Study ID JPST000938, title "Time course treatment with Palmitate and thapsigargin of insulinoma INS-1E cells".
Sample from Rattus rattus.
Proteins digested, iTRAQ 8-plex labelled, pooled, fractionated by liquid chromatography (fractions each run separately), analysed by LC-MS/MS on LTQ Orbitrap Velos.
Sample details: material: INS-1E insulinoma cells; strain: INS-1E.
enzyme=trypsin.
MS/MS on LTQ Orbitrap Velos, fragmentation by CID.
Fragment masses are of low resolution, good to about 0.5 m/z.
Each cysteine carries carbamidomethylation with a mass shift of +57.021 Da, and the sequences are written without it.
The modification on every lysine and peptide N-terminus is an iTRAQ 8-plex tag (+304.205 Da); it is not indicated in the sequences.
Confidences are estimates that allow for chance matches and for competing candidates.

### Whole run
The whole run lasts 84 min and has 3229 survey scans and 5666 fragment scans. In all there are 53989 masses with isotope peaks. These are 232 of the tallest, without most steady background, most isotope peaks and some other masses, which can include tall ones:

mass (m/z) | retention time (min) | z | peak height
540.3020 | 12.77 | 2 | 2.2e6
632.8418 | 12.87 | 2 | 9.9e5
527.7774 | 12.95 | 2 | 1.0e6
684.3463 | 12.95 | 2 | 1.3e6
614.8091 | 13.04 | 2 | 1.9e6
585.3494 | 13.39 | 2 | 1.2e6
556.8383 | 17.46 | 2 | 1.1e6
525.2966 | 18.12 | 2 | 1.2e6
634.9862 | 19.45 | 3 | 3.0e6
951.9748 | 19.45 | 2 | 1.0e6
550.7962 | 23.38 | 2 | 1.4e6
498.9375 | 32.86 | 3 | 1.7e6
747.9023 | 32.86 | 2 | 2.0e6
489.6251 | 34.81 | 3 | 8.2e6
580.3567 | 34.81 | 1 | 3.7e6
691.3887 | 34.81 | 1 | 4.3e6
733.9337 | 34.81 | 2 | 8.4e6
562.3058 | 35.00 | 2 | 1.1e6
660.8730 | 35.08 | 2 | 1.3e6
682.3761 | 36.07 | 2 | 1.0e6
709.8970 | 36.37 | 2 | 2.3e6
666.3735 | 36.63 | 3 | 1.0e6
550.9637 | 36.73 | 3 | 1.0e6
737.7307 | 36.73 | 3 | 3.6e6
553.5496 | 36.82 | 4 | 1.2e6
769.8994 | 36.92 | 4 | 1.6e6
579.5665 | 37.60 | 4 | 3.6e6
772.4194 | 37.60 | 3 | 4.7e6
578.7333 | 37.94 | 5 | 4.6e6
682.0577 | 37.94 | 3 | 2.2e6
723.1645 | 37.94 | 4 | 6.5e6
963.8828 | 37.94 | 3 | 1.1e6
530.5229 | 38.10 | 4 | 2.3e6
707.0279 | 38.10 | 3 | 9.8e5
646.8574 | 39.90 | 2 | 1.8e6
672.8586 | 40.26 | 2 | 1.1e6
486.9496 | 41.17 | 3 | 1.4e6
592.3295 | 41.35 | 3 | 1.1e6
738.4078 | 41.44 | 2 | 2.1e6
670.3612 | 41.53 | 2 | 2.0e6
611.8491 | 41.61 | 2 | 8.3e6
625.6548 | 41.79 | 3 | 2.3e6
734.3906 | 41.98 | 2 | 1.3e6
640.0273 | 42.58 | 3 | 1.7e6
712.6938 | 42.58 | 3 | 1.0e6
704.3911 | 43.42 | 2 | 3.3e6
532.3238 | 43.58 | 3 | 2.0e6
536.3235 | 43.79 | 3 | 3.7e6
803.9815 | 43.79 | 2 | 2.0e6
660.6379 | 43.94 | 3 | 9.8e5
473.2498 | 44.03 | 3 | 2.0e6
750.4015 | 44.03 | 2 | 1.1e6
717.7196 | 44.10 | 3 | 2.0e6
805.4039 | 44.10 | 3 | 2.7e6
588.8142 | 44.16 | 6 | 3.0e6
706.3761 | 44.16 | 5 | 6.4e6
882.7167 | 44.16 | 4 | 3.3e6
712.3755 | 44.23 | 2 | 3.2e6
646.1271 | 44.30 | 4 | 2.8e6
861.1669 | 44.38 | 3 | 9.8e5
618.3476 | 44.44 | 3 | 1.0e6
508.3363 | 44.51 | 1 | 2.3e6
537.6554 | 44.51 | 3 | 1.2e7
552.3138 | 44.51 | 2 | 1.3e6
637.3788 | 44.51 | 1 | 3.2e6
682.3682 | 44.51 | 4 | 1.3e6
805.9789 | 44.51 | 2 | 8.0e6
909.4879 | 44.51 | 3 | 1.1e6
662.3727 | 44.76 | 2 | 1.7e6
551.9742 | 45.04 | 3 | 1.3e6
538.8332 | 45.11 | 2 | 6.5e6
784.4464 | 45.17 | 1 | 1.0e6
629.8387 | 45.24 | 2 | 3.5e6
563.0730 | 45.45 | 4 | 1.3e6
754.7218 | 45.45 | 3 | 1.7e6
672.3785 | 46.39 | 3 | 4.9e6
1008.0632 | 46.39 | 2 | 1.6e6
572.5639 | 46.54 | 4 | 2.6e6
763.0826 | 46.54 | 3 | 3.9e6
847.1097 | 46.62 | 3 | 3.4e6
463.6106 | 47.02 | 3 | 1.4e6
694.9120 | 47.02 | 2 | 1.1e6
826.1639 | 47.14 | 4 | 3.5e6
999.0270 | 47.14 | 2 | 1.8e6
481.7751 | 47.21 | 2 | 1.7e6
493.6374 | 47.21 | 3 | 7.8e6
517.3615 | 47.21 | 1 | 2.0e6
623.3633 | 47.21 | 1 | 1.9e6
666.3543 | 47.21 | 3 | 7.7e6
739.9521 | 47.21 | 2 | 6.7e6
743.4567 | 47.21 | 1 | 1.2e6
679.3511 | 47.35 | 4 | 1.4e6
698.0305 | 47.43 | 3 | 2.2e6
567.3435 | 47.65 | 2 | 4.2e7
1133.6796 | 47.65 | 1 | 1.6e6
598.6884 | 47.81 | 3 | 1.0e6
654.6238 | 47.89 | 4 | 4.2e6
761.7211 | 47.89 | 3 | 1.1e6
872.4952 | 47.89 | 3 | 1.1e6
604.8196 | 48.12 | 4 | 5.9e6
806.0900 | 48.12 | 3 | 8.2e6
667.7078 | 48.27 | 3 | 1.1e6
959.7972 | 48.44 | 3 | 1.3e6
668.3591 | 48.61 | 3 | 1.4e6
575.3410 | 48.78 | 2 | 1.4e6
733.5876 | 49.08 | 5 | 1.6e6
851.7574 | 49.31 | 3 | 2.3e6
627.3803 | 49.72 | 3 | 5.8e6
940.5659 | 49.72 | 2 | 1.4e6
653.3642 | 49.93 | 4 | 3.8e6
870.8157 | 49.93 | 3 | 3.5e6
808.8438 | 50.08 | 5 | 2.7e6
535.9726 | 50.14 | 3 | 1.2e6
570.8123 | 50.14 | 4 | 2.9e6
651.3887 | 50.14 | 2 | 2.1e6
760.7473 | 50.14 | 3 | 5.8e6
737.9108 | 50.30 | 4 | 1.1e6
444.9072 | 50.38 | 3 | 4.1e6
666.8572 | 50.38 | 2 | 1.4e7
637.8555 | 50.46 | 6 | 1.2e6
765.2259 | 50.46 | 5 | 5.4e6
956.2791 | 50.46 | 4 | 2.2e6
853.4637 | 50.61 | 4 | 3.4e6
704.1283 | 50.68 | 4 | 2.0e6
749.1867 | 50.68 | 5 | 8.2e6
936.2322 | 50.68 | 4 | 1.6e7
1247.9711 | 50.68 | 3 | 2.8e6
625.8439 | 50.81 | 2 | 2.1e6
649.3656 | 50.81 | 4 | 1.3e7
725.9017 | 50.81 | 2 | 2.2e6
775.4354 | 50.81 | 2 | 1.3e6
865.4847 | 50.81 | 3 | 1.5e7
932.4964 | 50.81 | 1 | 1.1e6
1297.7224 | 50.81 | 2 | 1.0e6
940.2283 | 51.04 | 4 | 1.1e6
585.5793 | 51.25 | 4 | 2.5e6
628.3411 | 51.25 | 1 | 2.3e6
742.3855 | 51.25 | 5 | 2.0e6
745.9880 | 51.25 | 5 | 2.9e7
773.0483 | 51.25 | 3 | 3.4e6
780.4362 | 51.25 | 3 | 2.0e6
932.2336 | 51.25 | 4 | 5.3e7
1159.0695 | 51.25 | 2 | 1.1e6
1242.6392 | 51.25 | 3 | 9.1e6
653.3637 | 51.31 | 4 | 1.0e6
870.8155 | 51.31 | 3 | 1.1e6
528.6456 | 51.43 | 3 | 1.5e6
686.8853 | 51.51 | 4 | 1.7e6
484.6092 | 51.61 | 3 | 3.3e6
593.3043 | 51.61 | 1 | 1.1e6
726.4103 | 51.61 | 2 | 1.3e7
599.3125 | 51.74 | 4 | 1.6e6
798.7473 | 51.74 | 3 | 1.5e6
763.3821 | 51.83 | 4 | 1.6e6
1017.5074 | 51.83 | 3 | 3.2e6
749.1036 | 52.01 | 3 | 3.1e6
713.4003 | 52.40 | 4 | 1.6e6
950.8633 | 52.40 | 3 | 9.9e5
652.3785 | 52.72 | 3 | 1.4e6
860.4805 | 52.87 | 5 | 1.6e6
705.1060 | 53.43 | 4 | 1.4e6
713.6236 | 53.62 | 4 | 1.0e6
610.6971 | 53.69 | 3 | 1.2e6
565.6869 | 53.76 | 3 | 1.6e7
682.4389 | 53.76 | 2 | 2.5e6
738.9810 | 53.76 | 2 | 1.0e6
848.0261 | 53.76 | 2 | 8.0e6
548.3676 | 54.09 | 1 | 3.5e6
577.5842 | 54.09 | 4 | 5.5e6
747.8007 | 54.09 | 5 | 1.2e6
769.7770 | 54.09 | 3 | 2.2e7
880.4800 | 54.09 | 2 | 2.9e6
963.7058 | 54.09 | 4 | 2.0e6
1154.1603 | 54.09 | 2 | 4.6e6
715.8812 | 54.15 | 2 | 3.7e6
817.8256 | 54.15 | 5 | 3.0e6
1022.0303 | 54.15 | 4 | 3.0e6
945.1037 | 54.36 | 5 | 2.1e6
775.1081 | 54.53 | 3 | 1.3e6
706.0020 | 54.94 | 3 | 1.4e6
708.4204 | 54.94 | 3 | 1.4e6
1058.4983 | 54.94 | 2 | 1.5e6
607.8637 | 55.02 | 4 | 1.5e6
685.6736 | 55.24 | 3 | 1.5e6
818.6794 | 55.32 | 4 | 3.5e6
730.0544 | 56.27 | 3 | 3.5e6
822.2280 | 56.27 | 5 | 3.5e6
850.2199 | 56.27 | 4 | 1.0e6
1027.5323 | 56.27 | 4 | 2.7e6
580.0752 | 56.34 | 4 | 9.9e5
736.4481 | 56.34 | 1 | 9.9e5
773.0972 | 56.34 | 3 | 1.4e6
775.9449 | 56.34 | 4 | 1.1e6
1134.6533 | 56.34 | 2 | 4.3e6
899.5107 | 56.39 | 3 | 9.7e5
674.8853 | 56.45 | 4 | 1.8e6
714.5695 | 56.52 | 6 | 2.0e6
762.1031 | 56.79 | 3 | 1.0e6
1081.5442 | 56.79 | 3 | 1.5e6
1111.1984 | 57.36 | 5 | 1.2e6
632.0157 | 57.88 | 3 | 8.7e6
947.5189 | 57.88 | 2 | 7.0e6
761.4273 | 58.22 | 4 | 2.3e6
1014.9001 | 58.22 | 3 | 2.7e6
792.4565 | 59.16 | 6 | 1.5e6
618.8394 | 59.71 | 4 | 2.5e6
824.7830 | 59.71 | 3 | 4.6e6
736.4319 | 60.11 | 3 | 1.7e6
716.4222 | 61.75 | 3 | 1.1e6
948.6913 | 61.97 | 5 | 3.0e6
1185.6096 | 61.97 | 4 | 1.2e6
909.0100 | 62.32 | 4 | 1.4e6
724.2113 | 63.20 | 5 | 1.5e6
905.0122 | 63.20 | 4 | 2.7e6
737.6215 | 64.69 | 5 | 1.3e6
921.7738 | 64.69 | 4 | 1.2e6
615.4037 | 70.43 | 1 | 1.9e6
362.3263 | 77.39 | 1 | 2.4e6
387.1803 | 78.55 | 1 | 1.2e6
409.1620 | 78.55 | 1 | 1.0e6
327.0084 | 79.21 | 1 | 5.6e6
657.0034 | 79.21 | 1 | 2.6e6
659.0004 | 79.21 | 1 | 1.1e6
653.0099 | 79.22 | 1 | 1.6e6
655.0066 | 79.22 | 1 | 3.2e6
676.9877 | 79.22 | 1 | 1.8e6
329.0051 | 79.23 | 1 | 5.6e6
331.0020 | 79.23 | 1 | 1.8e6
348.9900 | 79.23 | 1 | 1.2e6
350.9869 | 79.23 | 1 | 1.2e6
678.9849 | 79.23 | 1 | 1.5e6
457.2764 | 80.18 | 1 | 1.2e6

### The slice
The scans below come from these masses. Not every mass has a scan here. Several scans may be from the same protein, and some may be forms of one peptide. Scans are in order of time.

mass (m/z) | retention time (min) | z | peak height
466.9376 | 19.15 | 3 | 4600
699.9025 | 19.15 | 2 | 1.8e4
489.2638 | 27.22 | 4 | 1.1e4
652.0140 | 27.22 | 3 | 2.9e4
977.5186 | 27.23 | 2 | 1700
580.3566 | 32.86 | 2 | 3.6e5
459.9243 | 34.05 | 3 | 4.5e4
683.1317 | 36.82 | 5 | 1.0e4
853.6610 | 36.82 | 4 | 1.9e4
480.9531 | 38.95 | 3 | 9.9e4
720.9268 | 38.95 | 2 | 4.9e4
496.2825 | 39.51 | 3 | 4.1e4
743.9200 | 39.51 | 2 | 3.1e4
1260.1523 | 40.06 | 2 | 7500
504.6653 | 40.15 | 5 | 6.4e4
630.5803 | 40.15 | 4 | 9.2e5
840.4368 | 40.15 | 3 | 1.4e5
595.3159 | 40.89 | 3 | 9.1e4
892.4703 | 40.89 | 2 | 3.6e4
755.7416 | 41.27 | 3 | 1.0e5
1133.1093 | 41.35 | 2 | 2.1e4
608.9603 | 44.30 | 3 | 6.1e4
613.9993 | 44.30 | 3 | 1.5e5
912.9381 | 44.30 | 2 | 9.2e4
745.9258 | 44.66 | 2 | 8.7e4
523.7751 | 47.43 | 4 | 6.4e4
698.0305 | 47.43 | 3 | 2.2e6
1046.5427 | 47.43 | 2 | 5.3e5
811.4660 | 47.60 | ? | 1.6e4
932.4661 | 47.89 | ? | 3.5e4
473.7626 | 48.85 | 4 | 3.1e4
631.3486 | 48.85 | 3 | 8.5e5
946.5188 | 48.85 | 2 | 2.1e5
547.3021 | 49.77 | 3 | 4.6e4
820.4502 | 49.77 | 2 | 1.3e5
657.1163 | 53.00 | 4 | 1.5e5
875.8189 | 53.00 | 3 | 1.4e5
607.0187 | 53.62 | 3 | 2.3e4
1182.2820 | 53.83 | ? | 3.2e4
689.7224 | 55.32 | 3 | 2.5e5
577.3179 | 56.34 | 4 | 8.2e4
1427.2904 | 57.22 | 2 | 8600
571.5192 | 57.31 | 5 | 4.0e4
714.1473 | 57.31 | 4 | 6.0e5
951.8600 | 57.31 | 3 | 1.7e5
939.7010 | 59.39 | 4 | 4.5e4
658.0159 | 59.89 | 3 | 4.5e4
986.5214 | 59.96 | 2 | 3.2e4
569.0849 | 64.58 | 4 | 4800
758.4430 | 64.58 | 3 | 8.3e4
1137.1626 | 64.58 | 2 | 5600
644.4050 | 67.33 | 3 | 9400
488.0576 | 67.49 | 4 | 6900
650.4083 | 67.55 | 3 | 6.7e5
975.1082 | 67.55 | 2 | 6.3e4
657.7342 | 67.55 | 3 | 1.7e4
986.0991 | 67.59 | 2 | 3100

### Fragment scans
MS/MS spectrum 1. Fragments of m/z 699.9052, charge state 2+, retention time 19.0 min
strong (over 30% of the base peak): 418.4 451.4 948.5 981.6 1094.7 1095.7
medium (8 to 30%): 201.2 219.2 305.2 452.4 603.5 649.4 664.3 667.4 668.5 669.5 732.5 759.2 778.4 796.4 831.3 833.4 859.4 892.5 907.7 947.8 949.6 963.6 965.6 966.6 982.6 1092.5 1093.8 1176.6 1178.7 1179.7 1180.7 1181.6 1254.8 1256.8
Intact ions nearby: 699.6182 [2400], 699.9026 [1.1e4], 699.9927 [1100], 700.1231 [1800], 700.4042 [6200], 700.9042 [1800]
Peak assignments:
451.4  y1 +K
667.4  y3 +TD
796.4  y4 +E
981.6  y6 +GQ
418.4  b1 +I
603.5  b3 +GQ
732.5  b4 +E
833.4  b5 +T
948.5  b6 +D
649.4  y3-H2O
778.4  y4-H2O
963.6  y6-H2O
452.4  y1+i
668.5  y3+i
949.6  b6+i
982.6  y6+i
Matches:
  IGQETDK	85%
  LGQETDK	10%
Mass alone cannot separate the I and L versions.
Source protein: Nck-associated protein 1 (Nckap1, P55161, Rattus norvegicus)

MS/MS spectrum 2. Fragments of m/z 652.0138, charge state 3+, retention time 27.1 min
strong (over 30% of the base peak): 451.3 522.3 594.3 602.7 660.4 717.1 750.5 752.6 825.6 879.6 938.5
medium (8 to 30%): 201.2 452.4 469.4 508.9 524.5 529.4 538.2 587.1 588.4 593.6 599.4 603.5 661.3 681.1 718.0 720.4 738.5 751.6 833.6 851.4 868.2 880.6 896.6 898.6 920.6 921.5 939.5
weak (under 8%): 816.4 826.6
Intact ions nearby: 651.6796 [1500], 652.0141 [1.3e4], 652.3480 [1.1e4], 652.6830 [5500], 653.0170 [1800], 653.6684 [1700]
Peak assignments:
451.3  y1 +K
522.3  y2 +A
750.5  y4 +DL
879.6  y5 +E
508.9  y6^2 +H
681.1  y10^2
594.3  b3 +SSD
851.4  b6 +GSL
938.5  b7 +S
538.2  b8^2 +H
602.7  b9^2 +E
660.4  b10^2 +D
717.1  b11^2 +L
752.6  b12^2 +A
720.4  b5-H2O
529.4  b8-H2O^2
738.5  y11^2 or b5
452.4  y1+i
751.6  y4+i
880.6  y5+i
939.5  b7+i
Matches:
  SSDGSLSHEDLAK	99%
Source protein: PTPRF interacting protein alpha 1 (Ppfia1, A0A0G2K3L9, Rattus norvegicus)

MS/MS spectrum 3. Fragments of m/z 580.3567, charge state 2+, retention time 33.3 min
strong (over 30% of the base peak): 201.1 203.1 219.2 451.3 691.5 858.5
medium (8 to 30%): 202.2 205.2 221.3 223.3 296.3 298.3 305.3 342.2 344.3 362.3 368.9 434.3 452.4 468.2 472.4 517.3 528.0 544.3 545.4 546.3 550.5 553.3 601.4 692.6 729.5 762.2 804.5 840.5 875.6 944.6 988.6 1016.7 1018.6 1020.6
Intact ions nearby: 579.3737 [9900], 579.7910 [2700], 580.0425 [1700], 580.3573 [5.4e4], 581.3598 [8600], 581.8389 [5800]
Peak assignments: -
Matches: unidentified

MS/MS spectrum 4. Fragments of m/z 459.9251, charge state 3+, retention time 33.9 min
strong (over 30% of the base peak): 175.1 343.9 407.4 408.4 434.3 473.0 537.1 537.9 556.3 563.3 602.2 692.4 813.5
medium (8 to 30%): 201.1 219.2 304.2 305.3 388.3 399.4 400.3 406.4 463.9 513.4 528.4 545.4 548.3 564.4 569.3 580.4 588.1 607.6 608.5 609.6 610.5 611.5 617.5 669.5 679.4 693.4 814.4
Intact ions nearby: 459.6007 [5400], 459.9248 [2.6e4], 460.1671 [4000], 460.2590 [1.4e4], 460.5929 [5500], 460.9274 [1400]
Peak assignments:
175.1  y1 +R
304.2  y2 +E
343.9  y5^2 +LLR
408.4  y6^2 +E
473.0  y7^2 +E
434.3  b1 +E
563.3  b2 +E
692.4  b3 +E
537.9  b6^2 +LLR
602.2  b7^2 +E
399.4  y6-H2O^2
463.9  y7-H2O^2
545.4  b2-H2O
406.4  a1
564.4  b2+i
693.4  b3+i
Matches:
  EEELLRER	80%
  EEEIIRER	20%
Mass alone cannot separate the I and L versions.
Source protein: dipeptidyl-peptidase IV (Dpp9, A0A8I6GBE0, Rattus norvegicus)

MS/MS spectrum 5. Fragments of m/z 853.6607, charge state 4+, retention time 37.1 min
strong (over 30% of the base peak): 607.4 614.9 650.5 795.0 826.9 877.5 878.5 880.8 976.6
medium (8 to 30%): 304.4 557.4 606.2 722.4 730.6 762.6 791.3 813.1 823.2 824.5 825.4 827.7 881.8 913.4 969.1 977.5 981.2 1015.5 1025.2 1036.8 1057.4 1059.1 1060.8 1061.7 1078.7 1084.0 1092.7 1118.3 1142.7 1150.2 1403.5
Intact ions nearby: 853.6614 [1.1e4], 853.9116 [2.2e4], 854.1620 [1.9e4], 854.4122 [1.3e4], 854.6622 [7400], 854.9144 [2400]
Peak assignments:
607.4  y2 +KR
304.4  y2^2
722.4  y3 +D
1142.7  y6 +CM[Oxidation]I
826.9  y12^2
913.4  y14^2 +GD
1057.4  y16^2 +CQ
1092.7  y17^2 +A
1150.2  y18^2 +D
813.1  y19^3 +H
762.6  b5
877.5  b6 +D
976.6  b7 +V
557.4  b8^2 +H
614.9  b9^2 +D
650.5  b10^2 +A
730.6  b11^2 +C
823.2  b13^2 +QG
880.8  b14^2 +D
981.2  b17^2 +SGG
1403.5  b24^2
878.5  b6+i
977.5  b7+i
Matches:
  TGGNQDVHDACQGDSGGPLVCM[Oxidation]IDKR	99%
Source protein: Tissue-type plasminogen activator (Plat, P19637, Rattus norvegicus)

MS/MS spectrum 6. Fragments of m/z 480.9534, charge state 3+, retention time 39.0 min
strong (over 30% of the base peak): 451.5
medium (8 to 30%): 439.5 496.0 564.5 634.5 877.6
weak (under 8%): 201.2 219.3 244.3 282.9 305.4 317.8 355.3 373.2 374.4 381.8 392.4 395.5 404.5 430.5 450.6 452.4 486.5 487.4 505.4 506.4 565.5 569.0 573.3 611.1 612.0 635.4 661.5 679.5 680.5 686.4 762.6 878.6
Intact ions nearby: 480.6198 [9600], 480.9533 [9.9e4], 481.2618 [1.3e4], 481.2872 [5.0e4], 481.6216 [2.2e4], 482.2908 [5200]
Peak assignments:
451.5  y1 +K
564.5  y2 +L
282.9  y2^2
679.5  y3 +D
404.5  y4^2 +Q
392.4  b1 +S
505.4  b2 +L
634.5  b3 +E
762.6  b4 +Q
877.6  b5 +D
439.5  b5^2
496.0  b6^2 +L
395.5  y4-H2O^2
430.5  b5-H2O^2
452.4  y1+i
506.4  b2+i
565.5  y2+i
635.4  b3+i
680.5  y3+i
878.6  b5+i
Matches:
  SLEQDLK	99%
Source protein: MTCL family member 3 (Mtcl3, A0ABK0L8H3, Rattus norvegicus)

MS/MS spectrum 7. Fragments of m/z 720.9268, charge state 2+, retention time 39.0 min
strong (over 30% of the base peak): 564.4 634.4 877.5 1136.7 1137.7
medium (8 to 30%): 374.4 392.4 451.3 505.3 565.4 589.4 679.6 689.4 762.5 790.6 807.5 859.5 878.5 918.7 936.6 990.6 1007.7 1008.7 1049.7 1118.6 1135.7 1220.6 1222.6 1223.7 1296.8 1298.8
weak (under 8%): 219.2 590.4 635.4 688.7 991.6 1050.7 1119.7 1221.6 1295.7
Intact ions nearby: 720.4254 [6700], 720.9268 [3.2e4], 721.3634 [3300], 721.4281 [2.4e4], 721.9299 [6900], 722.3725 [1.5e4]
The same neutral mass as scan 6, in a different charge state and at about the same time. The peaks in common include scan 6's b1, b2, b3, b4, b5, y1, y2 and y3.
Peak assignments:
451.3  y1 +K
564.4  y2 +L
679.6  y3 +D
807.5  y4 +Q
936.6  y5 +E
1049.7  y6 +L
392.4  b1 +S
505.3  b2 +L
634.4  b3 +E
762.5  b4 +Q
877.5  b5 +D
990.6  b6 +L
790.6  y4-NH3
859.5  b5-H2O
565.4  y2+i
635.4  b3+i
878.5  b5+i
991.6  b6+i
1050.7  y6+i
Matches:
  SLEQDLK	99%
Source protein: MTCL family member 3 (Mtcl3, A0ABK0L8H3, Rattus norvegicus)

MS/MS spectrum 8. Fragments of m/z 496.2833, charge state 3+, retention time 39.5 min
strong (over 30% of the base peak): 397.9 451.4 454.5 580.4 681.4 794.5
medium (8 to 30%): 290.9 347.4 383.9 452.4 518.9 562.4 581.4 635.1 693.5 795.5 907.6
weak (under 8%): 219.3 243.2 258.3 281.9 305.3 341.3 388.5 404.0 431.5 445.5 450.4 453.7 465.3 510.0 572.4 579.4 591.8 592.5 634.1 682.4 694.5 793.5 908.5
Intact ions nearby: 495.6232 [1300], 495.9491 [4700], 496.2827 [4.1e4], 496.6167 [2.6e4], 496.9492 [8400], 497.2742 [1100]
Peak assignments:
451.4  y1 +K
580.4  y2 +E
290.9  y2^2
693.5  y3 +L
347.4  y3^2
404.0  y4^2 +I
465.3  b1 +C
681.4  b3 +TD
794.5  b4 +I
397.9  b4^2
907.6  b5 +L
454.5  b5^2
518.9  b6^2 +E
562.4  y2-H2O
445.5  b5-H2O^2
510.0  b6-H2O^2
452.4  y1+i
581.4  y2+i
682.4  b3+i
694.5  y3+i
795.5  b4+i
908.5  b5+i
Matches:
  CTDILEK	99%
Source protein: Sperm antigen with calponin homology and coiled-coil domains 1 (Specc1, A0A0G2K5D7, Rattus norvegicus)

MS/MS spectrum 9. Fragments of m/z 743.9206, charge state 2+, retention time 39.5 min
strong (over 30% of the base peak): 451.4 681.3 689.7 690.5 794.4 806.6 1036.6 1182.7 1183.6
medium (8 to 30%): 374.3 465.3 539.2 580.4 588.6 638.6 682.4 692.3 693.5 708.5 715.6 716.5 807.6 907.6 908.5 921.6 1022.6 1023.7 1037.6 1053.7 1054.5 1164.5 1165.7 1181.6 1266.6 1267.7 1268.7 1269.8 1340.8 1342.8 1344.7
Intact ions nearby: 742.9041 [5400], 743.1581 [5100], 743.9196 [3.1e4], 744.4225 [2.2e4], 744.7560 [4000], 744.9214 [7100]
The same neutral mass as scan 8, in a different charge state and at about the same time. The peaks in common include that scan's b1, b3, b4, b5, y1, y2 and y3.
Peak assignments:
451.4  y1 +K
580.4  y2 +E
693.5  y3 +L
806.6  y4 +I
921.6  y5 +D
1022.6  y6 +T
465.3  b1 +C
681.3  b3 +TD
794.4  b4 +I
907.6  b5 +L
1036.6  b6 +E
682.4  b3+i
807.6  y4+i
908.5  b5+i
1023.7  y6+i
1037.6  b6+i
Matches:
  CTDILEK	99%
Source protein: Sperm antigen with calponin homology and coiled-coil domains 1 (Specc1, A0A0G2K5D7, Rattus norvegicus)

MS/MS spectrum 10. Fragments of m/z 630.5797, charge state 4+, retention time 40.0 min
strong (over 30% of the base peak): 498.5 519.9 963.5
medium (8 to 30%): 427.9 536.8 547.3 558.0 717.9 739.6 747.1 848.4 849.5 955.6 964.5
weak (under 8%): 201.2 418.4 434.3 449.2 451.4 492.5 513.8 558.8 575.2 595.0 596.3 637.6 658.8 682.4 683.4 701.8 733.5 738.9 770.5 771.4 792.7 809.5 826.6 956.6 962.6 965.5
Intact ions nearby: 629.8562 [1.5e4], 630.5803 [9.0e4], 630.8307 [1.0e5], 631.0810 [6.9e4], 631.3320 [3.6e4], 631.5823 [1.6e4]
Peak assignments:
595.0  y7^2
519.9  y10^3 +PDR
558.0  y11^3 +D
418.4  b1 +L
547.3  b2 +E
733.5  b4 +GE
848.4  b5 +D
963.5  b6 +D
849.5  b5+i
964.5  b6+i
Matches:
  LEGEDDPDRSM[Oxidation]KLSFR	90%
Source protein: Chromogranin-A (Chga, P10354, Rattus norvegicus)

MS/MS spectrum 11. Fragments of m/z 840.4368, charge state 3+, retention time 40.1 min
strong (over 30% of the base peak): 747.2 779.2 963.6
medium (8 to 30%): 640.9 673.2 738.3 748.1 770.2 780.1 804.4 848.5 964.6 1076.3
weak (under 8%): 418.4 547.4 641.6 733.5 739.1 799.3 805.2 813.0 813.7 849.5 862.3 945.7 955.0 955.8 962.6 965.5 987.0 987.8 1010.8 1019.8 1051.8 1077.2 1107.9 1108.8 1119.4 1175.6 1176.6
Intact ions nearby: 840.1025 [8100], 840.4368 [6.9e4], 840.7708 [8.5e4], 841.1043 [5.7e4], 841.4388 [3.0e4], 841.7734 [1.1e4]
The same neutral mass as scan 10, in a different charge state and at about the same time. Shared peaks include that scan's b1, b2, b4, b5 and b6.
Peak assignments:
673.2  y8^2
779.2  y10^2 +PD
987.0  y14^2
1051.8  y15^2 +E
418.4  b1 +L
547.4  b2 +E
733.5  b4 +GE
848.5  b5 +D
963.6  b6 +D
1175.6  b8 +PD
770.2  y10-H2O^2
849.5  b5+i
964.6  b6+i
1176.6  b8+i
Matches:
  LEGEDDPDRSM[Oxidation]KLSFR	90%
Source protein: Chromogranin-A (Chga, P10354, Rattus norvegicus)

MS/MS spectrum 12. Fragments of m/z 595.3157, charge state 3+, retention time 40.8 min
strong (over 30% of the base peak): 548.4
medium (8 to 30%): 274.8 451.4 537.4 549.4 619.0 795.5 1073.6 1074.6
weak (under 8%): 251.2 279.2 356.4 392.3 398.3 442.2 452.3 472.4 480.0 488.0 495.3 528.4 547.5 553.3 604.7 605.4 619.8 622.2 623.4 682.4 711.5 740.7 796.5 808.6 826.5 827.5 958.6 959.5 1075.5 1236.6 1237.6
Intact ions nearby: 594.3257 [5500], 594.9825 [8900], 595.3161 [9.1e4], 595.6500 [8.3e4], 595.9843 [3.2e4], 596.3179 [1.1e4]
Peak assignments:
451.4  y1 +K
548.4  y2 +P
274.8  y2^2
711.5  y3 +Y
356.4  y3^2
826.5  y4 +D
452.3  b1 +M[Oxidation]
682.4  b3 +TE
795.5  b4 +L
958.6  b5 +Y
480.0  b5^2
1073.6  b6 +D
537.4  b6^2
1236.6  b7 +Y
619.0  b7^2
528.4  b6-H2O^2
549.4  y2+i
796.5  b4+i
827.5  y4+i
959.5  b5+i
1074.6  b6+i
1237.6  b7+i
Matches:
  M[Oxidation]TELYDYPK	99%
Source protein: Prolyl endopeptidase (Prep, O70196, Rattus norvegicus)

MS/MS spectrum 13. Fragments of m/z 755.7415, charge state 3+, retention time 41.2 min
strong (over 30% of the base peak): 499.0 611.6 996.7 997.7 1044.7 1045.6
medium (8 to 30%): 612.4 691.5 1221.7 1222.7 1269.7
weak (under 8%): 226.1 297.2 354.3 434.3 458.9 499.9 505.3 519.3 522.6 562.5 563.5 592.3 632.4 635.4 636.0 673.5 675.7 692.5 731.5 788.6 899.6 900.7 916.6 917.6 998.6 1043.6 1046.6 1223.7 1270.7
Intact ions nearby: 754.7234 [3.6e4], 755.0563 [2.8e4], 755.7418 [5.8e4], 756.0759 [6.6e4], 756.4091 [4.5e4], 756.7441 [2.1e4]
Peak assignments:
519.3  y4
632.4  y5 +I
731.5  y6 +V
899.6  y8 +PA
996.7  y9 +P
499.0  y9^2
1221.7  y11 +PQ
611.6  y11^2
434.3  b1 +E
505.3  b2 +A
592.3  b3 +S
691.5  b4 +V
1044.7  b8
1269.7  b10 +PQ
635.4  b10^2
673.5  b4-H2O
562.5  b9-H2O^2
692.5  b4+i
900.7  y8+i
997.7  y9+i
1045.6  b8+i
1222.7  y11+i
1270.7  b10+i
Matches:
  EASVGPAQPQPPAVIQESR	99%
Source protein: 2-oxoglutarate dehydrogenase-like, mitochondrial (Ogdhl, D3ZQD3, Rattus norvegicus)

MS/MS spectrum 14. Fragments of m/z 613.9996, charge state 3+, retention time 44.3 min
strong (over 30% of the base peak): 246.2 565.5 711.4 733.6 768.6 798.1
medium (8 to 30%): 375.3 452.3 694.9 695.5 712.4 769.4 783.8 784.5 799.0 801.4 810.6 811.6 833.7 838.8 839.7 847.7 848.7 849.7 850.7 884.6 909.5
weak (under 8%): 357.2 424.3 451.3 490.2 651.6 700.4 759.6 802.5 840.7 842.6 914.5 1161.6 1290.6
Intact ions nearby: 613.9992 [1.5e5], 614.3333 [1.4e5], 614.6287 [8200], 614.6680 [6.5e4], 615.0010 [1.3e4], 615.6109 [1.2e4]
Peak assignments:
246.2  y2 +AR
375.3  y3 +E
490.2  y4 +D
565.5  y10^2
651.6  y12^2 +GD
694.9  y13^2 +S
452.3  b1 +F
711.4  b4 +SGD
810.6  b5 +V
909.5  b6 +V
733.6  b11^2
798.1  b12^2 +E
833.7  b13^2 +A
357.2  y3-H2O
700.4  y6-NH3
801.4  y7-NH3
914.5  y8-NH3
424.3  a1
712.4  b4+i
802.5  y7-NH3+i
Matches:
  FSGDVVLTARDEAR	99%
Source protein: Carbonyl reductase [NADPH] 3 (Cbr3, B2GV72, Rattus norvegicus)

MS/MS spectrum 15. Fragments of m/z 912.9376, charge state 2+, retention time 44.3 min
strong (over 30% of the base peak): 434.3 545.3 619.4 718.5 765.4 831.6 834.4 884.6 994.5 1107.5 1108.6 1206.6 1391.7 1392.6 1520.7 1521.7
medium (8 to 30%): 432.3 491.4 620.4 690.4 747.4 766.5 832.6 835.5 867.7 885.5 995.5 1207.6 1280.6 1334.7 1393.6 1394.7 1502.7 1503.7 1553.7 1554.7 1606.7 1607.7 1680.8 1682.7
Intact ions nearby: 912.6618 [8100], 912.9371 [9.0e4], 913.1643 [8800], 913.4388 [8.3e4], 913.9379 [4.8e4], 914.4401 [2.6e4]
Peak assignments:
432.3  y3 +CPR
545.3  y4 +L
834.4  y6 +CE
994.5  y7 +C
1107.5  y8 +L
1206.6  y9 +V
1334.7  y10 +Q
1391.7  y11 +G
434.3  b1 +E
491.4  b2 +G
619.4  b3 +Q
718.5  b4 +V
831.6  b5 +L
1280.6  b8 +CCE
1553.7  b10 +LC
690.4  a4
620.4  b3+i
832.6  b5+i
835.5  y6+i
995.5  y7+i
1108.6  y8+i
1207.6  y9+i
1392.6  y11+i
1554.7  b10+i
Matches:
  EGQVLCCELCPR	99%
Source protein: Zinc finger, MYND-type containing 8 (Zmynd8, A0A8I5XZV4, Rattus norvegicus)

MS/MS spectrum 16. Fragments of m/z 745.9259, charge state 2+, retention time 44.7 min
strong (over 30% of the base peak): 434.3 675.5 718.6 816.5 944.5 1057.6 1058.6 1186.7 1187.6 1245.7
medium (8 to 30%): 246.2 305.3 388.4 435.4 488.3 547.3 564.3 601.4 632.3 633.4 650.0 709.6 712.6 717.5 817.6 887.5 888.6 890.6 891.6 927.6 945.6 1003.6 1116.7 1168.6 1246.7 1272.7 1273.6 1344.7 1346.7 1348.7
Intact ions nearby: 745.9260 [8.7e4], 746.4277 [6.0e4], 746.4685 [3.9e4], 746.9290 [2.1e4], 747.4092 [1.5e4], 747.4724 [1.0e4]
Peak assignments:
246.2  y2 +AR
488.3  y4 +LE
601.4  y5 +I
816.5  y7 +SQ
944.5  y8 +Q
1057.6  y9 +L
434.3  b1 +E
547.3  b2 +L
675.5  b3 +Q
890.6  b5 +SQ
1003.6  b6 +I
1116.7  b7 +L
1245.7  b8 +E
927.6  y8-NH3
435.4  b1+i
817.6  y7+i
891.6  b5+i
945.6  y8+i
1058.6  y9+i
1246.7  b8+i
Matches:
  ELQSQILEAR	99%
Source protein: Dolichol-phosphate mannosyltransferase subunit 3 (Dpm3, D3ZIJ5, Rattus norvegicus)

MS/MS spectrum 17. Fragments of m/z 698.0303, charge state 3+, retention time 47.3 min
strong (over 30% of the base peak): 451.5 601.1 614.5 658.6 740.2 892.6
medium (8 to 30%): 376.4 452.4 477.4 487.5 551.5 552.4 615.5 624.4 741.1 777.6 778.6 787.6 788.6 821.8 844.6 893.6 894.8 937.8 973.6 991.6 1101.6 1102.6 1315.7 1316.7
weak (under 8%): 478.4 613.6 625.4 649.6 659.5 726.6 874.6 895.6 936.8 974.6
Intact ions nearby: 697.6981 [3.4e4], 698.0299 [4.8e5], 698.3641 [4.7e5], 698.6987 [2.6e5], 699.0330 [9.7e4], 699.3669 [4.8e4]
Peak assignments:
451.5  y1 +K
614.5  y2 +Y
777.6  y3 +Y
892.6  y4 +D
991.6  y5 +V
376.4  b1 +A
477.4  b2 +T
624.4  b3 +F
787.6  b4 +Y
844.6  b5 +G
973.6  b6 +E
487.5  b6^2
1101.6  b7 +Q
601.1  b8^2 +V
1315.7  b9 +D
658.6  b9^2
740.2  b10^2 +Y
821.8  b11^2 +Y
874.6  y4-H2O
649.6  b9-H2O^2
551.5  b7^2 or y6-H2O^2
452.4  y1+i
615.5  y2+i
778.6  y3+i
788.6  b4+i
893.6  y4+i
1102.6  b7+i
1316.7  b9+i
Matches:
  ATFYGEQVDYYK	99%
Source protein: IQ motif containing GTPase activating protein 1 (Iqgap1, A0A8I6AJK7, Rattus norvegicus)

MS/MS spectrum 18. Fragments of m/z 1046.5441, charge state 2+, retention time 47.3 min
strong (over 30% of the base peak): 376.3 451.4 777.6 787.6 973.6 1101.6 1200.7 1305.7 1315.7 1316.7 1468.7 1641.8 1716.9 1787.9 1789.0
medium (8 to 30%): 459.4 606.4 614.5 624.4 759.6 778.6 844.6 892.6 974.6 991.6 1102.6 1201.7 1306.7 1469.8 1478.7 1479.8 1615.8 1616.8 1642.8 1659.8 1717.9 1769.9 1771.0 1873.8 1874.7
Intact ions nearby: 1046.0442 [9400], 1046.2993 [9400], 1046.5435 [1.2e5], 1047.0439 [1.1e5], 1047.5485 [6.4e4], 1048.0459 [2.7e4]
Same neutral mass as scan 17, at another charge and at about the same time. Shared peaks include that scan's b6, b7, b9, y1, y2, y3, y4 and y5.
Peak assignments:
451.4  y1 +K
614.5  y2 +Y
777.6  y3 +Y
892.6  y4 +D
991.6  y5 +V
1305.7  y8 +GEQ
1468.7  y9 +Y
1615.8  y10 +F
1716.9  y11 +T
376.3  b1 +A
624.4  b3 +TF
787.6  b4 +Y
844.6  b5 +G
973.6  b6 +E
1101.6  b7 +Q
1200.7  b8 +V
1315.7  b9 +D
1478.7  b10 +Y
1641.8  b11 +Y
459.4  b2-H2O
606.4  b3-H2O
759.6  a4 or y3-H2O
778.6  y3+i
974.6  b6+i
1201.7  b8+i
1306.7  y8+i
1316.7  b9+i
1469.8  y9+i
1479.8  b10+i
1616.8  y10+i
1642.8  b11+i
1717.9  y11+i
Matches:
  ATFYGEQVDYYK	99%
Source protein: IQ motif containing GTPase activating protein 1 (Iqgap1, A0A8I6AJK7, Rattus norvegicus)

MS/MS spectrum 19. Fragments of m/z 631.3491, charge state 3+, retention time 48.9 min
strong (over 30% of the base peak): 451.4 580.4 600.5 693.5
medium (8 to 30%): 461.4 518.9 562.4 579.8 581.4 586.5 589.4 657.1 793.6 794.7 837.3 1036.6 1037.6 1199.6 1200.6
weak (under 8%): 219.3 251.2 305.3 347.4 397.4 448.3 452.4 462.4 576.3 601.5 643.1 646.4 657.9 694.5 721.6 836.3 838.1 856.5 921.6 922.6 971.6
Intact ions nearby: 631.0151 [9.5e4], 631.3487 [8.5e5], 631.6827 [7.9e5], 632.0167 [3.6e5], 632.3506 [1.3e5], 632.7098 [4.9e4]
Peak assignments:
451.4  y1 +K
580.4  y2 +E
693.5  y3 +I
347.4  y3^2
856.5  y4 +Y
971.6  y5 +D
461.4  b2 +GV
589.4  b3 +Q
646.4  b4 +G
793.6  b5 +F
397.4  b5^2
921.6  b6 +Q
1036.6  b7 +D
518.9  b7^2
1199.6  b8 +Y
600.5  b8^2
657.1  b9^2 +I
721.6  b10^2 +E
562.4  y2-H2O
462.4  b2+i
581.4  y2+i
694.5  y3+i
922.6  b6+i
1037.6  b7+i
1200.6  b8+i
Matches:
  GVQGFQDYIEK	99%
Source protein: Family with sequence similarity 120 member A (Fam120a, D4AB03, Rattus norvegicus)

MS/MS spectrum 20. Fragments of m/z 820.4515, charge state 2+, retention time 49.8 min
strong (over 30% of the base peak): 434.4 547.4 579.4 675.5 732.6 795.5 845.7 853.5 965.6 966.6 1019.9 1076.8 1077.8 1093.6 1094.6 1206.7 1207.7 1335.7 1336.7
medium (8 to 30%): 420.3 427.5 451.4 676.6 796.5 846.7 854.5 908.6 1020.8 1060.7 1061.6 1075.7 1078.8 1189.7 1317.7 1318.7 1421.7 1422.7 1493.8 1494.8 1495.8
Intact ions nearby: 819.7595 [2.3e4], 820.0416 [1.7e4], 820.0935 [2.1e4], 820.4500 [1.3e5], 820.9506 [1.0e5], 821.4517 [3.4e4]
Peak assignments:
451.4  y3 +YLR
579.4  y4 +Q
795.5  y6 +SE
908.6  y7 +I
965.6  y8 +G
1093.6  y9 +Q
1206.7  y10 +I
434.4  b1 +E
547.4  b2 +I
675.5  b3 +Q
732.6  b4 +G
845.7  b5 +I
1061.6  b7 +SE
1189.7  b8 +Q
1075.7  y9-H2O
1335.7  b9-NH3
676.6  b3+i
796.5  y6+i
846.7  b5+i
966.6  y8+i
1094.6  y9+i
1207.7  y10+i
1336.7  b9-NH3+i
Matches:
  EIQGISEQYLR	99%
Source protein: 5'-3' exoribonuclease 1 (Xrn1, D4ABN8, Rattus norvegicus)

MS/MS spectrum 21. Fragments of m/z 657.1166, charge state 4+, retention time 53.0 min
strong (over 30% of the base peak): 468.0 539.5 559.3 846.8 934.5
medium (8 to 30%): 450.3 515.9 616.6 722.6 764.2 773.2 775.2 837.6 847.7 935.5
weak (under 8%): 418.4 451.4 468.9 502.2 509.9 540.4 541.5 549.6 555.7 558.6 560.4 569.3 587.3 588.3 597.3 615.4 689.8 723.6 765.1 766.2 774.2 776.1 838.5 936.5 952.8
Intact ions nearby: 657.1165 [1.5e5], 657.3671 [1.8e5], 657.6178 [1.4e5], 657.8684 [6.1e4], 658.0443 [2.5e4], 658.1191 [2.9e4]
Peak assignments:
559.3  y5
837.6  y7 +DY
934.5  y8 +P
468.0  y8^2
775.2  y14^2
418.4  b1 +L
539.5  b4^2 +INK
616.6  b6^2 +PG
773.2  b9^2 +PDT
846.8  b10^2 +F
952.8  b12^2 +PD
764.2  b9-H2O^2
722.6  y6 or b8^2
560.4  y5+i
838.5  y7+i
935.5  y8+i
Matches:
  LINKPGPDTFPDYGDVLR	99%
Source protein: Death domain-associated protein 6 (Daxx, Q8VIB2, Rattus norvegicus)

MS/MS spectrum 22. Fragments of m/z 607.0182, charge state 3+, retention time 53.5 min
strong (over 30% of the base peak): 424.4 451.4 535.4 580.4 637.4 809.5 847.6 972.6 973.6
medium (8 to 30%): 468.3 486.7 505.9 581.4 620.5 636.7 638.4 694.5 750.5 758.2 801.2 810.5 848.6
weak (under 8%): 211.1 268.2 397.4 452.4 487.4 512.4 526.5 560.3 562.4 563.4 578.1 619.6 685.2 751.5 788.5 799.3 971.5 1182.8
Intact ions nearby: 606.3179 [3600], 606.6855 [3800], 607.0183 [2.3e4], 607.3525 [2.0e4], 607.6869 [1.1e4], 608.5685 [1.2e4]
Peak assignments:
451.4  y1 +K
580.4  y2 +E
637.4  y3 +G
750.5  y4 +L
847.6  y5 +P
424.4  y5^2
505.9  y6^2 +Y
468.3  b1 +Y
694.5  b3 +IL
809.5  b4 +D
972.6  b5 +Y
486.7  b5^2
535.4  b6^2 +P
1182.8  b7 +L
685.2  b9^2 +GE
562.4  y2-H2O
526.5  b6-H2O^2
452.4  y1+i
638.4  y3+i
751.5  y4+i
810.5  b4+i
848.6  y5+i
973.6  b5+i
Matches:
  YILDYPLGEK	99%
Source protein: UTP20 small subunit processome component (Utp20, F1LXT3, Rattus norvegicus)

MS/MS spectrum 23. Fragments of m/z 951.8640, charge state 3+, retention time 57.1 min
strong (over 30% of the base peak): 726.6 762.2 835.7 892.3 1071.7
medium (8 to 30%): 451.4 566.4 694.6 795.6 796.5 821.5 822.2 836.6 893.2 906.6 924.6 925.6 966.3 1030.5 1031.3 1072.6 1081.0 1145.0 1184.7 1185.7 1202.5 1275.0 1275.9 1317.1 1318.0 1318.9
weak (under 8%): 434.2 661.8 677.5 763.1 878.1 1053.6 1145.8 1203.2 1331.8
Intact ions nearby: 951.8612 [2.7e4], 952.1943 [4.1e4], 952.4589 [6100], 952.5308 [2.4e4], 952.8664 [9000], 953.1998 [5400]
Peak assignments:
451.4  y1 +K
566.4  y2 +D
694.6  y3 +Q
795.6  y4 +T
924.6  y5 +E
1071.7  y6 +F
1184.7  y7 +I
1331.8  y8 +F
434.2  b1 +E
726.6  b8^2
762.2  b9^2 +A
835.7  b10^2 +F
892.3  b11^2 +I
1030.5  b13^2 +FE
1081.0  b14^2 +T
1145.0  b15^2 +Q
1202.5  b16^2 +D
677.5  y3-NH3
906.6  y5-H2O
1053.6  y6-H2O
796.5  y4+i
925.6  y5+i
1072.6  y6+i
1185.7  y7+i
Matches:
  EKAANSLEAFIFETQDK	99%
Source protein: Hypoxia up-regulated protein 1 (Hyou1, Q63617, Rattus norvegicus)

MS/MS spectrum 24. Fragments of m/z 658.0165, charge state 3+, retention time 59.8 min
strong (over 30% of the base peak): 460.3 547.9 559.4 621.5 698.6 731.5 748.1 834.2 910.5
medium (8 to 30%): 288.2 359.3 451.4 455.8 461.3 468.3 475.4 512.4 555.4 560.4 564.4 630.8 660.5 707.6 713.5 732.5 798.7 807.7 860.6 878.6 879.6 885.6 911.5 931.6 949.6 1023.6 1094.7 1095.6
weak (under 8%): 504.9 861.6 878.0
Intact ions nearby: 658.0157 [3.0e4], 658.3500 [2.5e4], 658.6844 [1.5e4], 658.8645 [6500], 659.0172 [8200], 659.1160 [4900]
Peak assignments:
288.2  y2 +LR
359.3  y3 +A
460.3  y4 +T
559.4  y5 +V
660.5  y6 +T
731.5  y7 +A
878.6  y8 +M[Oxidation]
949.6  y9 +A
475.4  y9^2
468.3  b1 +Y
555.4  b2 +S
910.5  b5 +PEE
455.8  b5^2
1023.6  b6 +I
512.4  b6^2
1094.7  b7 +A
547.9  b7^2
621.5  b8^2 +M[Oxidation]
707.6  b10^2 +AT
807.7  b12^2 +VT
713.5  y7-H2O
860.6  y8-H2O
931.6  y9-H2O
698.6  b10-H2O^2
748.1  b11-H2O^2
798.7  b12-H2O^2
834.2  b13-H2O^2
461.3  y4+i
560.4  y5+i
732.5  y7+i
861.6  y8-H2O+i
879.6  y8+i
911.5  b5+i
1095.6  b7+i
Matches:
  YSPEEIAM[Oxidation]ATVTALR	99%
Source protein: Fructose-bisphosphate aldolase C (Aldoc, P09117, Rattus norvegicus)

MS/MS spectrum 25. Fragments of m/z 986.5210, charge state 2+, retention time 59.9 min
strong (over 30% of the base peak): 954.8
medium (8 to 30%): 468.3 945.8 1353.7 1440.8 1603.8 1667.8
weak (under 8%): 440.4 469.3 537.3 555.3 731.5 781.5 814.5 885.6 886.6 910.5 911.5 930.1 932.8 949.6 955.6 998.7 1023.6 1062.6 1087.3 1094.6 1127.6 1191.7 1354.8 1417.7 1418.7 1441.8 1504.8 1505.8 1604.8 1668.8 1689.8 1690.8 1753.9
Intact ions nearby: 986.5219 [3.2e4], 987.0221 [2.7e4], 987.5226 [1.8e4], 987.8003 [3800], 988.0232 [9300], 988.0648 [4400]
Same neutral mass as scan 24, in a different charge state and at about the same time. Shared peaks include scan 24's b1, b2, b5, b6, b7, y7 and y9.
Peak assignments:
731.5  y7
949.6  y9 +AM[Oxidation]
1062.6  y10 +I
1191.7  y11 +E
1417.7  y13 +PE
1504.8  y14 +S
468.3  b1 +Y
555.3  b2 +S
781.5  b4 +PE
910.5  b5 +E
1023.6  b6 +I
1094.6  b7 +A
537.3  b2-H2O
1667.8  b13-NH3
440.4  a1
469.3  b1+i
911.5  b5+i
1418.7  y13+i
1505.8  y14+i
1668.8  b13-NH3+i
Matches:
  YSPEEIAM[Oxidation]ATVTALR	99%
Source protein: Fructose-bisphosphate aldolase C (Aldoc, P09117, Rattus norvegicus)

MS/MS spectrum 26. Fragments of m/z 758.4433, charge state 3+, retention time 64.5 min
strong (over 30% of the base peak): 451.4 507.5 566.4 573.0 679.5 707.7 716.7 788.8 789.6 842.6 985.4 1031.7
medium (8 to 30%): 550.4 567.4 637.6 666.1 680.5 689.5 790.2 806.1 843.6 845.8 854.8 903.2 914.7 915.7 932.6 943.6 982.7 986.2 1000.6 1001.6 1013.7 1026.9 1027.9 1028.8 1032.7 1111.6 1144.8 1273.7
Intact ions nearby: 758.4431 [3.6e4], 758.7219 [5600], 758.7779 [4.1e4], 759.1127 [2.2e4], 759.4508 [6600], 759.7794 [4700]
Peak assignments:
451.4  y1 +K
566.4  y2 +D
679.5  y3 +L
842.6  y4 +Y
943.6  y5 +T
1000.6  y6 +G
689.5  b4
932.6  b7 +VGS
1031.7  b8 +V
1144.8  b9 +L
573.0  b9^2
1273.7  b10 +E
637.6  b10^2
666.1  b11^2 +G
716.7  b12^2 +T
854.8  b14^2 +YL
982.7  y6-H2O
1111.6  y7-H2O
914.7  b7-H2O
1013.7  b8-H2O
507.5  b8-H2O^2
707.7  b12-H2O^2
903.2  b15-H2O^2
845.8  b14-H2O^2 or b6
567.4  y2+i
680.5  y3+i
843.6  y4+i
915.7  b7-H2O+i
1001.6  y6+i
1032.7  b8+i
Matches:
  GLTIVGSVLEGTYLDK	99%
Source protein: Solute carrier family 12 member 7 (Slc12a7, Q5RK27, Rattus norvegicus)

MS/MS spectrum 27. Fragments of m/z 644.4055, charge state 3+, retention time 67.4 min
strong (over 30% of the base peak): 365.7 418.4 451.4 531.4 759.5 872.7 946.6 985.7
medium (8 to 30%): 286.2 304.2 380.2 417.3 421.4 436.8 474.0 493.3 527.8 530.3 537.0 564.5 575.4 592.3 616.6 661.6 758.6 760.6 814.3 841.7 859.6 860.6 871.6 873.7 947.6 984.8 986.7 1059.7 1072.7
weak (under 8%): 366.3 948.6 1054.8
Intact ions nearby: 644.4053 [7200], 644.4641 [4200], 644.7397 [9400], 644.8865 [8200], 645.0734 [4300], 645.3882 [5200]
Peak assignments:
451.4  y1 +K
564.5  y2 +I
661.6  y3 +P
365.7  y4^2 +S[Dehydrated]
859.6  y5 +E
946.6  y6 +S
474.0  y6^2
1059.7  y7 +I
530.3  y7^2
418.4  b1 +I
531.4  b2 +I
759.5  b4 +LD
872.7  b5 +L
985.7  b6 +I
493.3  b6^2
1072.7  b7 +S
537.0  b7^2
841.7  y5-H2O
1054.8  b7-H2O
616.6  a3
760.6  b4+i
860.6  y5+i
873.7  b5+i
947.6  y6+i
986.7  b6+i
Matches:
  IILDLISES[Dehydrated]PIK	55%
  IILDLISE[Dehydrated]SPIK	30%
  anything else	15%
The site of the modification is ambiguous.
Source protein: Heterogeneous nuclear ribonucleoprotein K (Hnrnpk, P61980, Rattus norvegicus)

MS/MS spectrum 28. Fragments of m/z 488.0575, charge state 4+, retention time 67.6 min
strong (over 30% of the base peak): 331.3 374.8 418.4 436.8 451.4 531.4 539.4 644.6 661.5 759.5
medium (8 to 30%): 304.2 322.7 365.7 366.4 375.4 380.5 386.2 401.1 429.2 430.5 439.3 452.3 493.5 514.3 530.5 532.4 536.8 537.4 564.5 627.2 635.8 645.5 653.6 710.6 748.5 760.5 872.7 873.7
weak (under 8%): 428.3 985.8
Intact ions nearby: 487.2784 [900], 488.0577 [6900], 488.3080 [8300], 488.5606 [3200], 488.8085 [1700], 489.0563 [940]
Peak assignments:
451.4  y1 +K
564.5  y2 +I
661.5  y3 +P
331.3  y3^2
748.5  y4 +S
374.8  y4^2
439.3  y5^2 +E
539.4  y7^2 +IS
653.6  y9^2 +DL
418.4  b1 +I
531.4  b2 +I
644.6  b3 +L
759.5  b4 +D
872.7  b5 +L
985.8  b6 +I
493.5  b6^2
536.8  b7^2 +S
530.5  y7-H2O^2
452.3  y1+i
532.4  b2+i
645.5  b3+i
760.5  b4+i
873.7  b5+i
Matches:
  IILDLISESPIK	99%
Source protein: Heterogeneous nuclear ribonucleoprotein K (Hnrnpk, P61980, Rattus norvegicus)

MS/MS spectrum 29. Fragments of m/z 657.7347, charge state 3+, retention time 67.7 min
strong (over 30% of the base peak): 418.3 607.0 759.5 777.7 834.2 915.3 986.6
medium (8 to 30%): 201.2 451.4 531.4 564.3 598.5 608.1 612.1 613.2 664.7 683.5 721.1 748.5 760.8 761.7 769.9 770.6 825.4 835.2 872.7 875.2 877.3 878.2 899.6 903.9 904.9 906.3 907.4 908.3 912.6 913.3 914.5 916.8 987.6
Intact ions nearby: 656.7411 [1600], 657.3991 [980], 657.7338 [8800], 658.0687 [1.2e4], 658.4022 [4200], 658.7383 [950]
Relative to scan 28, the neutral mass is about 21.98 Da heavier. The peaks in common include scan 28's b1, b2, b4, b5, y1 and y4. Moved by the same mass, divided by the ion's charge: scan 28's y9^2 to 664.7.
Peak assignments:
451.4  y1 +K
748.5  y4 +SPI
899.6  y5 +E[Cation:Na]
986.6  y6 +S
607.0  y8^2 +LI
664.7  y9^2 +D
721.1  y10^2 +L
777.7  y11^2 +I
418.3  b1 +I
531.4  b2 +I
759.5  b4 +LD
872.7  b5 +L
987.6  y6+i
Matches:
  IILDLISESPIK + a sodium ion in place of a proton (+21.982 Da) (site open)	90%
Source protein: Heterogeneous nuclear ribonucleoprotein K (Hnrnpk, P61980, Rattus norvegicus)

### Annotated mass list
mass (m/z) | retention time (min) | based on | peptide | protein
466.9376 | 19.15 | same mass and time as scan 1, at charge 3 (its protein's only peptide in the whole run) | IGQETDK | Nckap1 (rests on one peptide)
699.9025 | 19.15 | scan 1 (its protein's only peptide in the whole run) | IGQETDK | Nckap1 (rests on one peptide)
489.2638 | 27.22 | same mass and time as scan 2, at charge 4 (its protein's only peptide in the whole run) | SSDGSLSHEDLAK | Ppfia1 (rests on one peptide)
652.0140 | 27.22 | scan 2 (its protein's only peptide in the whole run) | SSDGSLSHEDLAK | Ppfia1 (rests on one peptide)
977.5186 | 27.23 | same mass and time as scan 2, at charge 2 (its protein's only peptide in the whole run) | SSDGSLSHEDLAK | Ppfia1 (rests on one peptide)
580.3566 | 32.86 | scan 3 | not assigned | -
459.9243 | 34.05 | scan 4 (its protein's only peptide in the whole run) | EEELLRER (I or L uncertain) | Dpp9 (rests on one peptide)
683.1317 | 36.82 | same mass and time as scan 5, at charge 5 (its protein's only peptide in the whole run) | TGGNQDVHDACQGDSGGPLVCM[Oxidation]IDKR | Plat (rests on one peptide)
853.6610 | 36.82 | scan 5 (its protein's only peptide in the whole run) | TGGNQDVHDACQGDSGGPLVCM[Oxidation]IDKR | Plat (rests on one peptide)
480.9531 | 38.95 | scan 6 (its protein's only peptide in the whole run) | SLEQDLK | Mtcl3 (rests on one peptide)
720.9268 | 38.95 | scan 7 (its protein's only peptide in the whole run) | SLEQDLK | Mtcl3 (rests on one peptide)
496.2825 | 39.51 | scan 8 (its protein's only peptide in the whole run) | CTDILEK | Specc1 (rests on one peptide)
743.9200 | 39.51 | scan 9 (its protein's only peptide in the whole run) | CTDILEK | Specc1 (rests on one peptide)
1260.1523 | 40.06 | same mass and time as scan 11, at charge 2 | LEGEDDPDRSM[Oxidation]KLSFR | Chga
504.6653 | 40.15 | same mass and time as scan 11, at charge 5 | LEGEDDPDRSM[Oxidation]KLSFR | Chga
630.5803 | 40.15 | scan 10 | LEGEDDPDRSM[Oxidation]KLSFR | Chga
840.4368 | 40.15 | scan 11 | LEGEDDPDRSM[Oxidation]KLSFR | Chga
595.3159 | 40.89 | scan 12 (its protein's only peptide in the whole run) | M[Oxidation]TELYDYPK | Prep (rests on one peptide)
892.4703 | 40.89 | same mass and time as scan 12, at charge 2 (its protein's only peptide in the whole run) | M[Oxidation]TELYDYPK | Prep (rests on one peptide)
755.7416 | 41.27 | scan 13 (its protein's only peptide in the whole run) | EASVGPAQPQPPAVIQESR | Ogdhl (rests on one peptide)
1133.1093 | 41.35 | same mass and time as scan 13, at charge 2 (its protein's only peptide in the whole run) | EASVGPAQPQPPAVIQESR | Ogdhl (rests on one peptide)
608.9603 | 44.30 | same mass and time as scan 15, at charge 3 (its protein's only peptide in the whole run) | EGQVLCCELCPR | Zmynd8 (rests on one peptide)
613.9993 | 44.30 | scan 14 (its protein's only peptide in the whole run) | FSGDVVLTARDEAR | Cbr3 (rests on one peptide)
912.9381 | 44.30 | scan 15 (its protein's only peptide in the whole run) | EGQVLCCELCPR | Zmynd8 (rests on one peptide)
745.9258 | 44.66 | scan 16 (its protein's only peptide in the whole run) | ELQSQILEAR | Dpm3 (rests on one peptide)
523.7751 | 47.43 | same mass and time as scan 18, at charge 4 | ATFYGEQVDYYK | Iqgap1
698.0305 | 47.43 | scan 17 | ATFYGEQVDYYK | Iqgap1
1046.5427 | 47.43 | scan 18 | ATFYGEQVDYYK | Iqgap1
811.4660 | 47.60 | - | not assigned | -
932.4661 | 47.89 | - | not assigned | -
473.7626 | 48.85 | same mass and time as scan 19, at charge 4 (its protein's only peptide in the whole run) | GVQGFQDYIEK | Fam120a (rests on one peptide)
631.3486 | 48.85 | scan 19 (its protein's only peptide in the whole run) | GVQGFQDYIEK | Fam120a (rests on one peptide)
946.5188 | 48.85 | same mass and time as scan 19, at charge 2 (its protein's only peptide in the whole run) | GVQGFQDYIEK | Fam120a (rests on one peptide)
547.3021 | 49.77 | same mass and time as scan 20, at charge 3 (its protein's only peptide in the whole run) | EIQGISEQYLR | Xrn1 (rests on one peptide)
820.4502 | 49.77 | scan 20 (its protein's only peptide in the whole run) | EIQGISEQYLR | Xrn1 (rests on one peptide)
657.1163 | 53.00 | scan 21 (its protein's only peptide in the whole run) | LINKPGPDTFPDYGDVLR | Daxx (rests on one peptide)
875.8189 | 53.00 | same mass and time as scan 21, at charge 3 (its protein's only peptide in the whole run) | LINKPGPDTFPDYGDVLR | Daxx (rests on one peptide)
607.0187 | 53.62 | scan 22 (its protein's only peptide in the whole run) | YILDYPLGEK | Utp20 (rests on one peptide)
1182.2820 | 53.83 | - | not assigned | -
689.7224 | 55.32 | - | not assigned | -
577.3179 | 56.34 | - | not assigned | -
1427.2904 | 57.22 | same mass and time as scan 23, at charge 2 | EKAANSLEAFIFETQDK | Hyou1
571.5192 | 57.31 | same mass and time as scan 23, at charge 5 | EKAANSLEAFIFETQDK | Hyou1
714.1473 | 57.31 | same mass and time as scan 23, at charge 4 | EKAANSLEAFIFETQDK | Hyou1
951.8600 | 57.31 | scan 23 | EKAANSLEAFIFETQDK | Hyou1
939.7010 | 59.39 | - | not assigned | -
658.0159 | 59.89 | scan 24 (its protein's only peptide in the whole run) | YSPEEIAM[Oxidation]ATVTALR | Aldoc (rests on one peptide)
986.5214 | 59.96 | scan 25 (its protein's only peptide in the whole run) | YSPEEIAM[Oxidation]ATVTALR | Aldoc (rests on one peptide)
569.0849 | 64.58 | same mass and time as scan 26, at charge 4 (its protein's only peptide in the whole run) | GLTIVGSVLEGTYLDK | Slc12a7 (rests on one peptide)
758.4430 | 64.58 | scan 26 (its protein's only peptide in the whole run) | GLTIVGSVLEGTYLDK | Slc12a7 (rests on one peptide)
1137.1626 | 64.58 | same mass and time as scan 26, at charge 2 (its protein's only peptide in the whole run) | GLTIVGSVLEGTYLDK | Slc12a7 (rests on one peptide)
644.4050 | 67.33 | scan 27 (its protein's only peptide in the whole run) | IILDLISES[Dehydrated]PIK (site uncertain) | Hnrnpk (rests on one peptide)
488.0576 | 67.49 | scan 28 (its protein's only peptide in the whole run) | IILDLISESPIK | Hnrnpk (rests on one peptide)
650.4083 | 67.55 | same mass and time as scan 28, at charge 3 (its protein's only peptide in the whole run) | IILDLISESPIK | Hnrnpk (rests on one peptide)
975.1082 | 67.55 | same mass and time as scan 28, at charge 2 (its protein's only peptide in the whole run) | IILDLISESPIK | Hnrnpk (rests on one peptide)
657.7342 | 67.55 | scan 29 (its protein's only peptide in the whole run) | IILDLISESPIK plus a sodium ion in place of a proton (+21.982 Da), site not determined | Hnrnpk (rests on one peptide)
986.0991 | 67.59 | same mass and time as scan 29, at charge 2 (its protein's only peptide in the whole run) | IILDLISESPIK with a sodium ion in place of a proton (+21.982 Da); the site is not settled | Hnrnpk (rests on one peptide)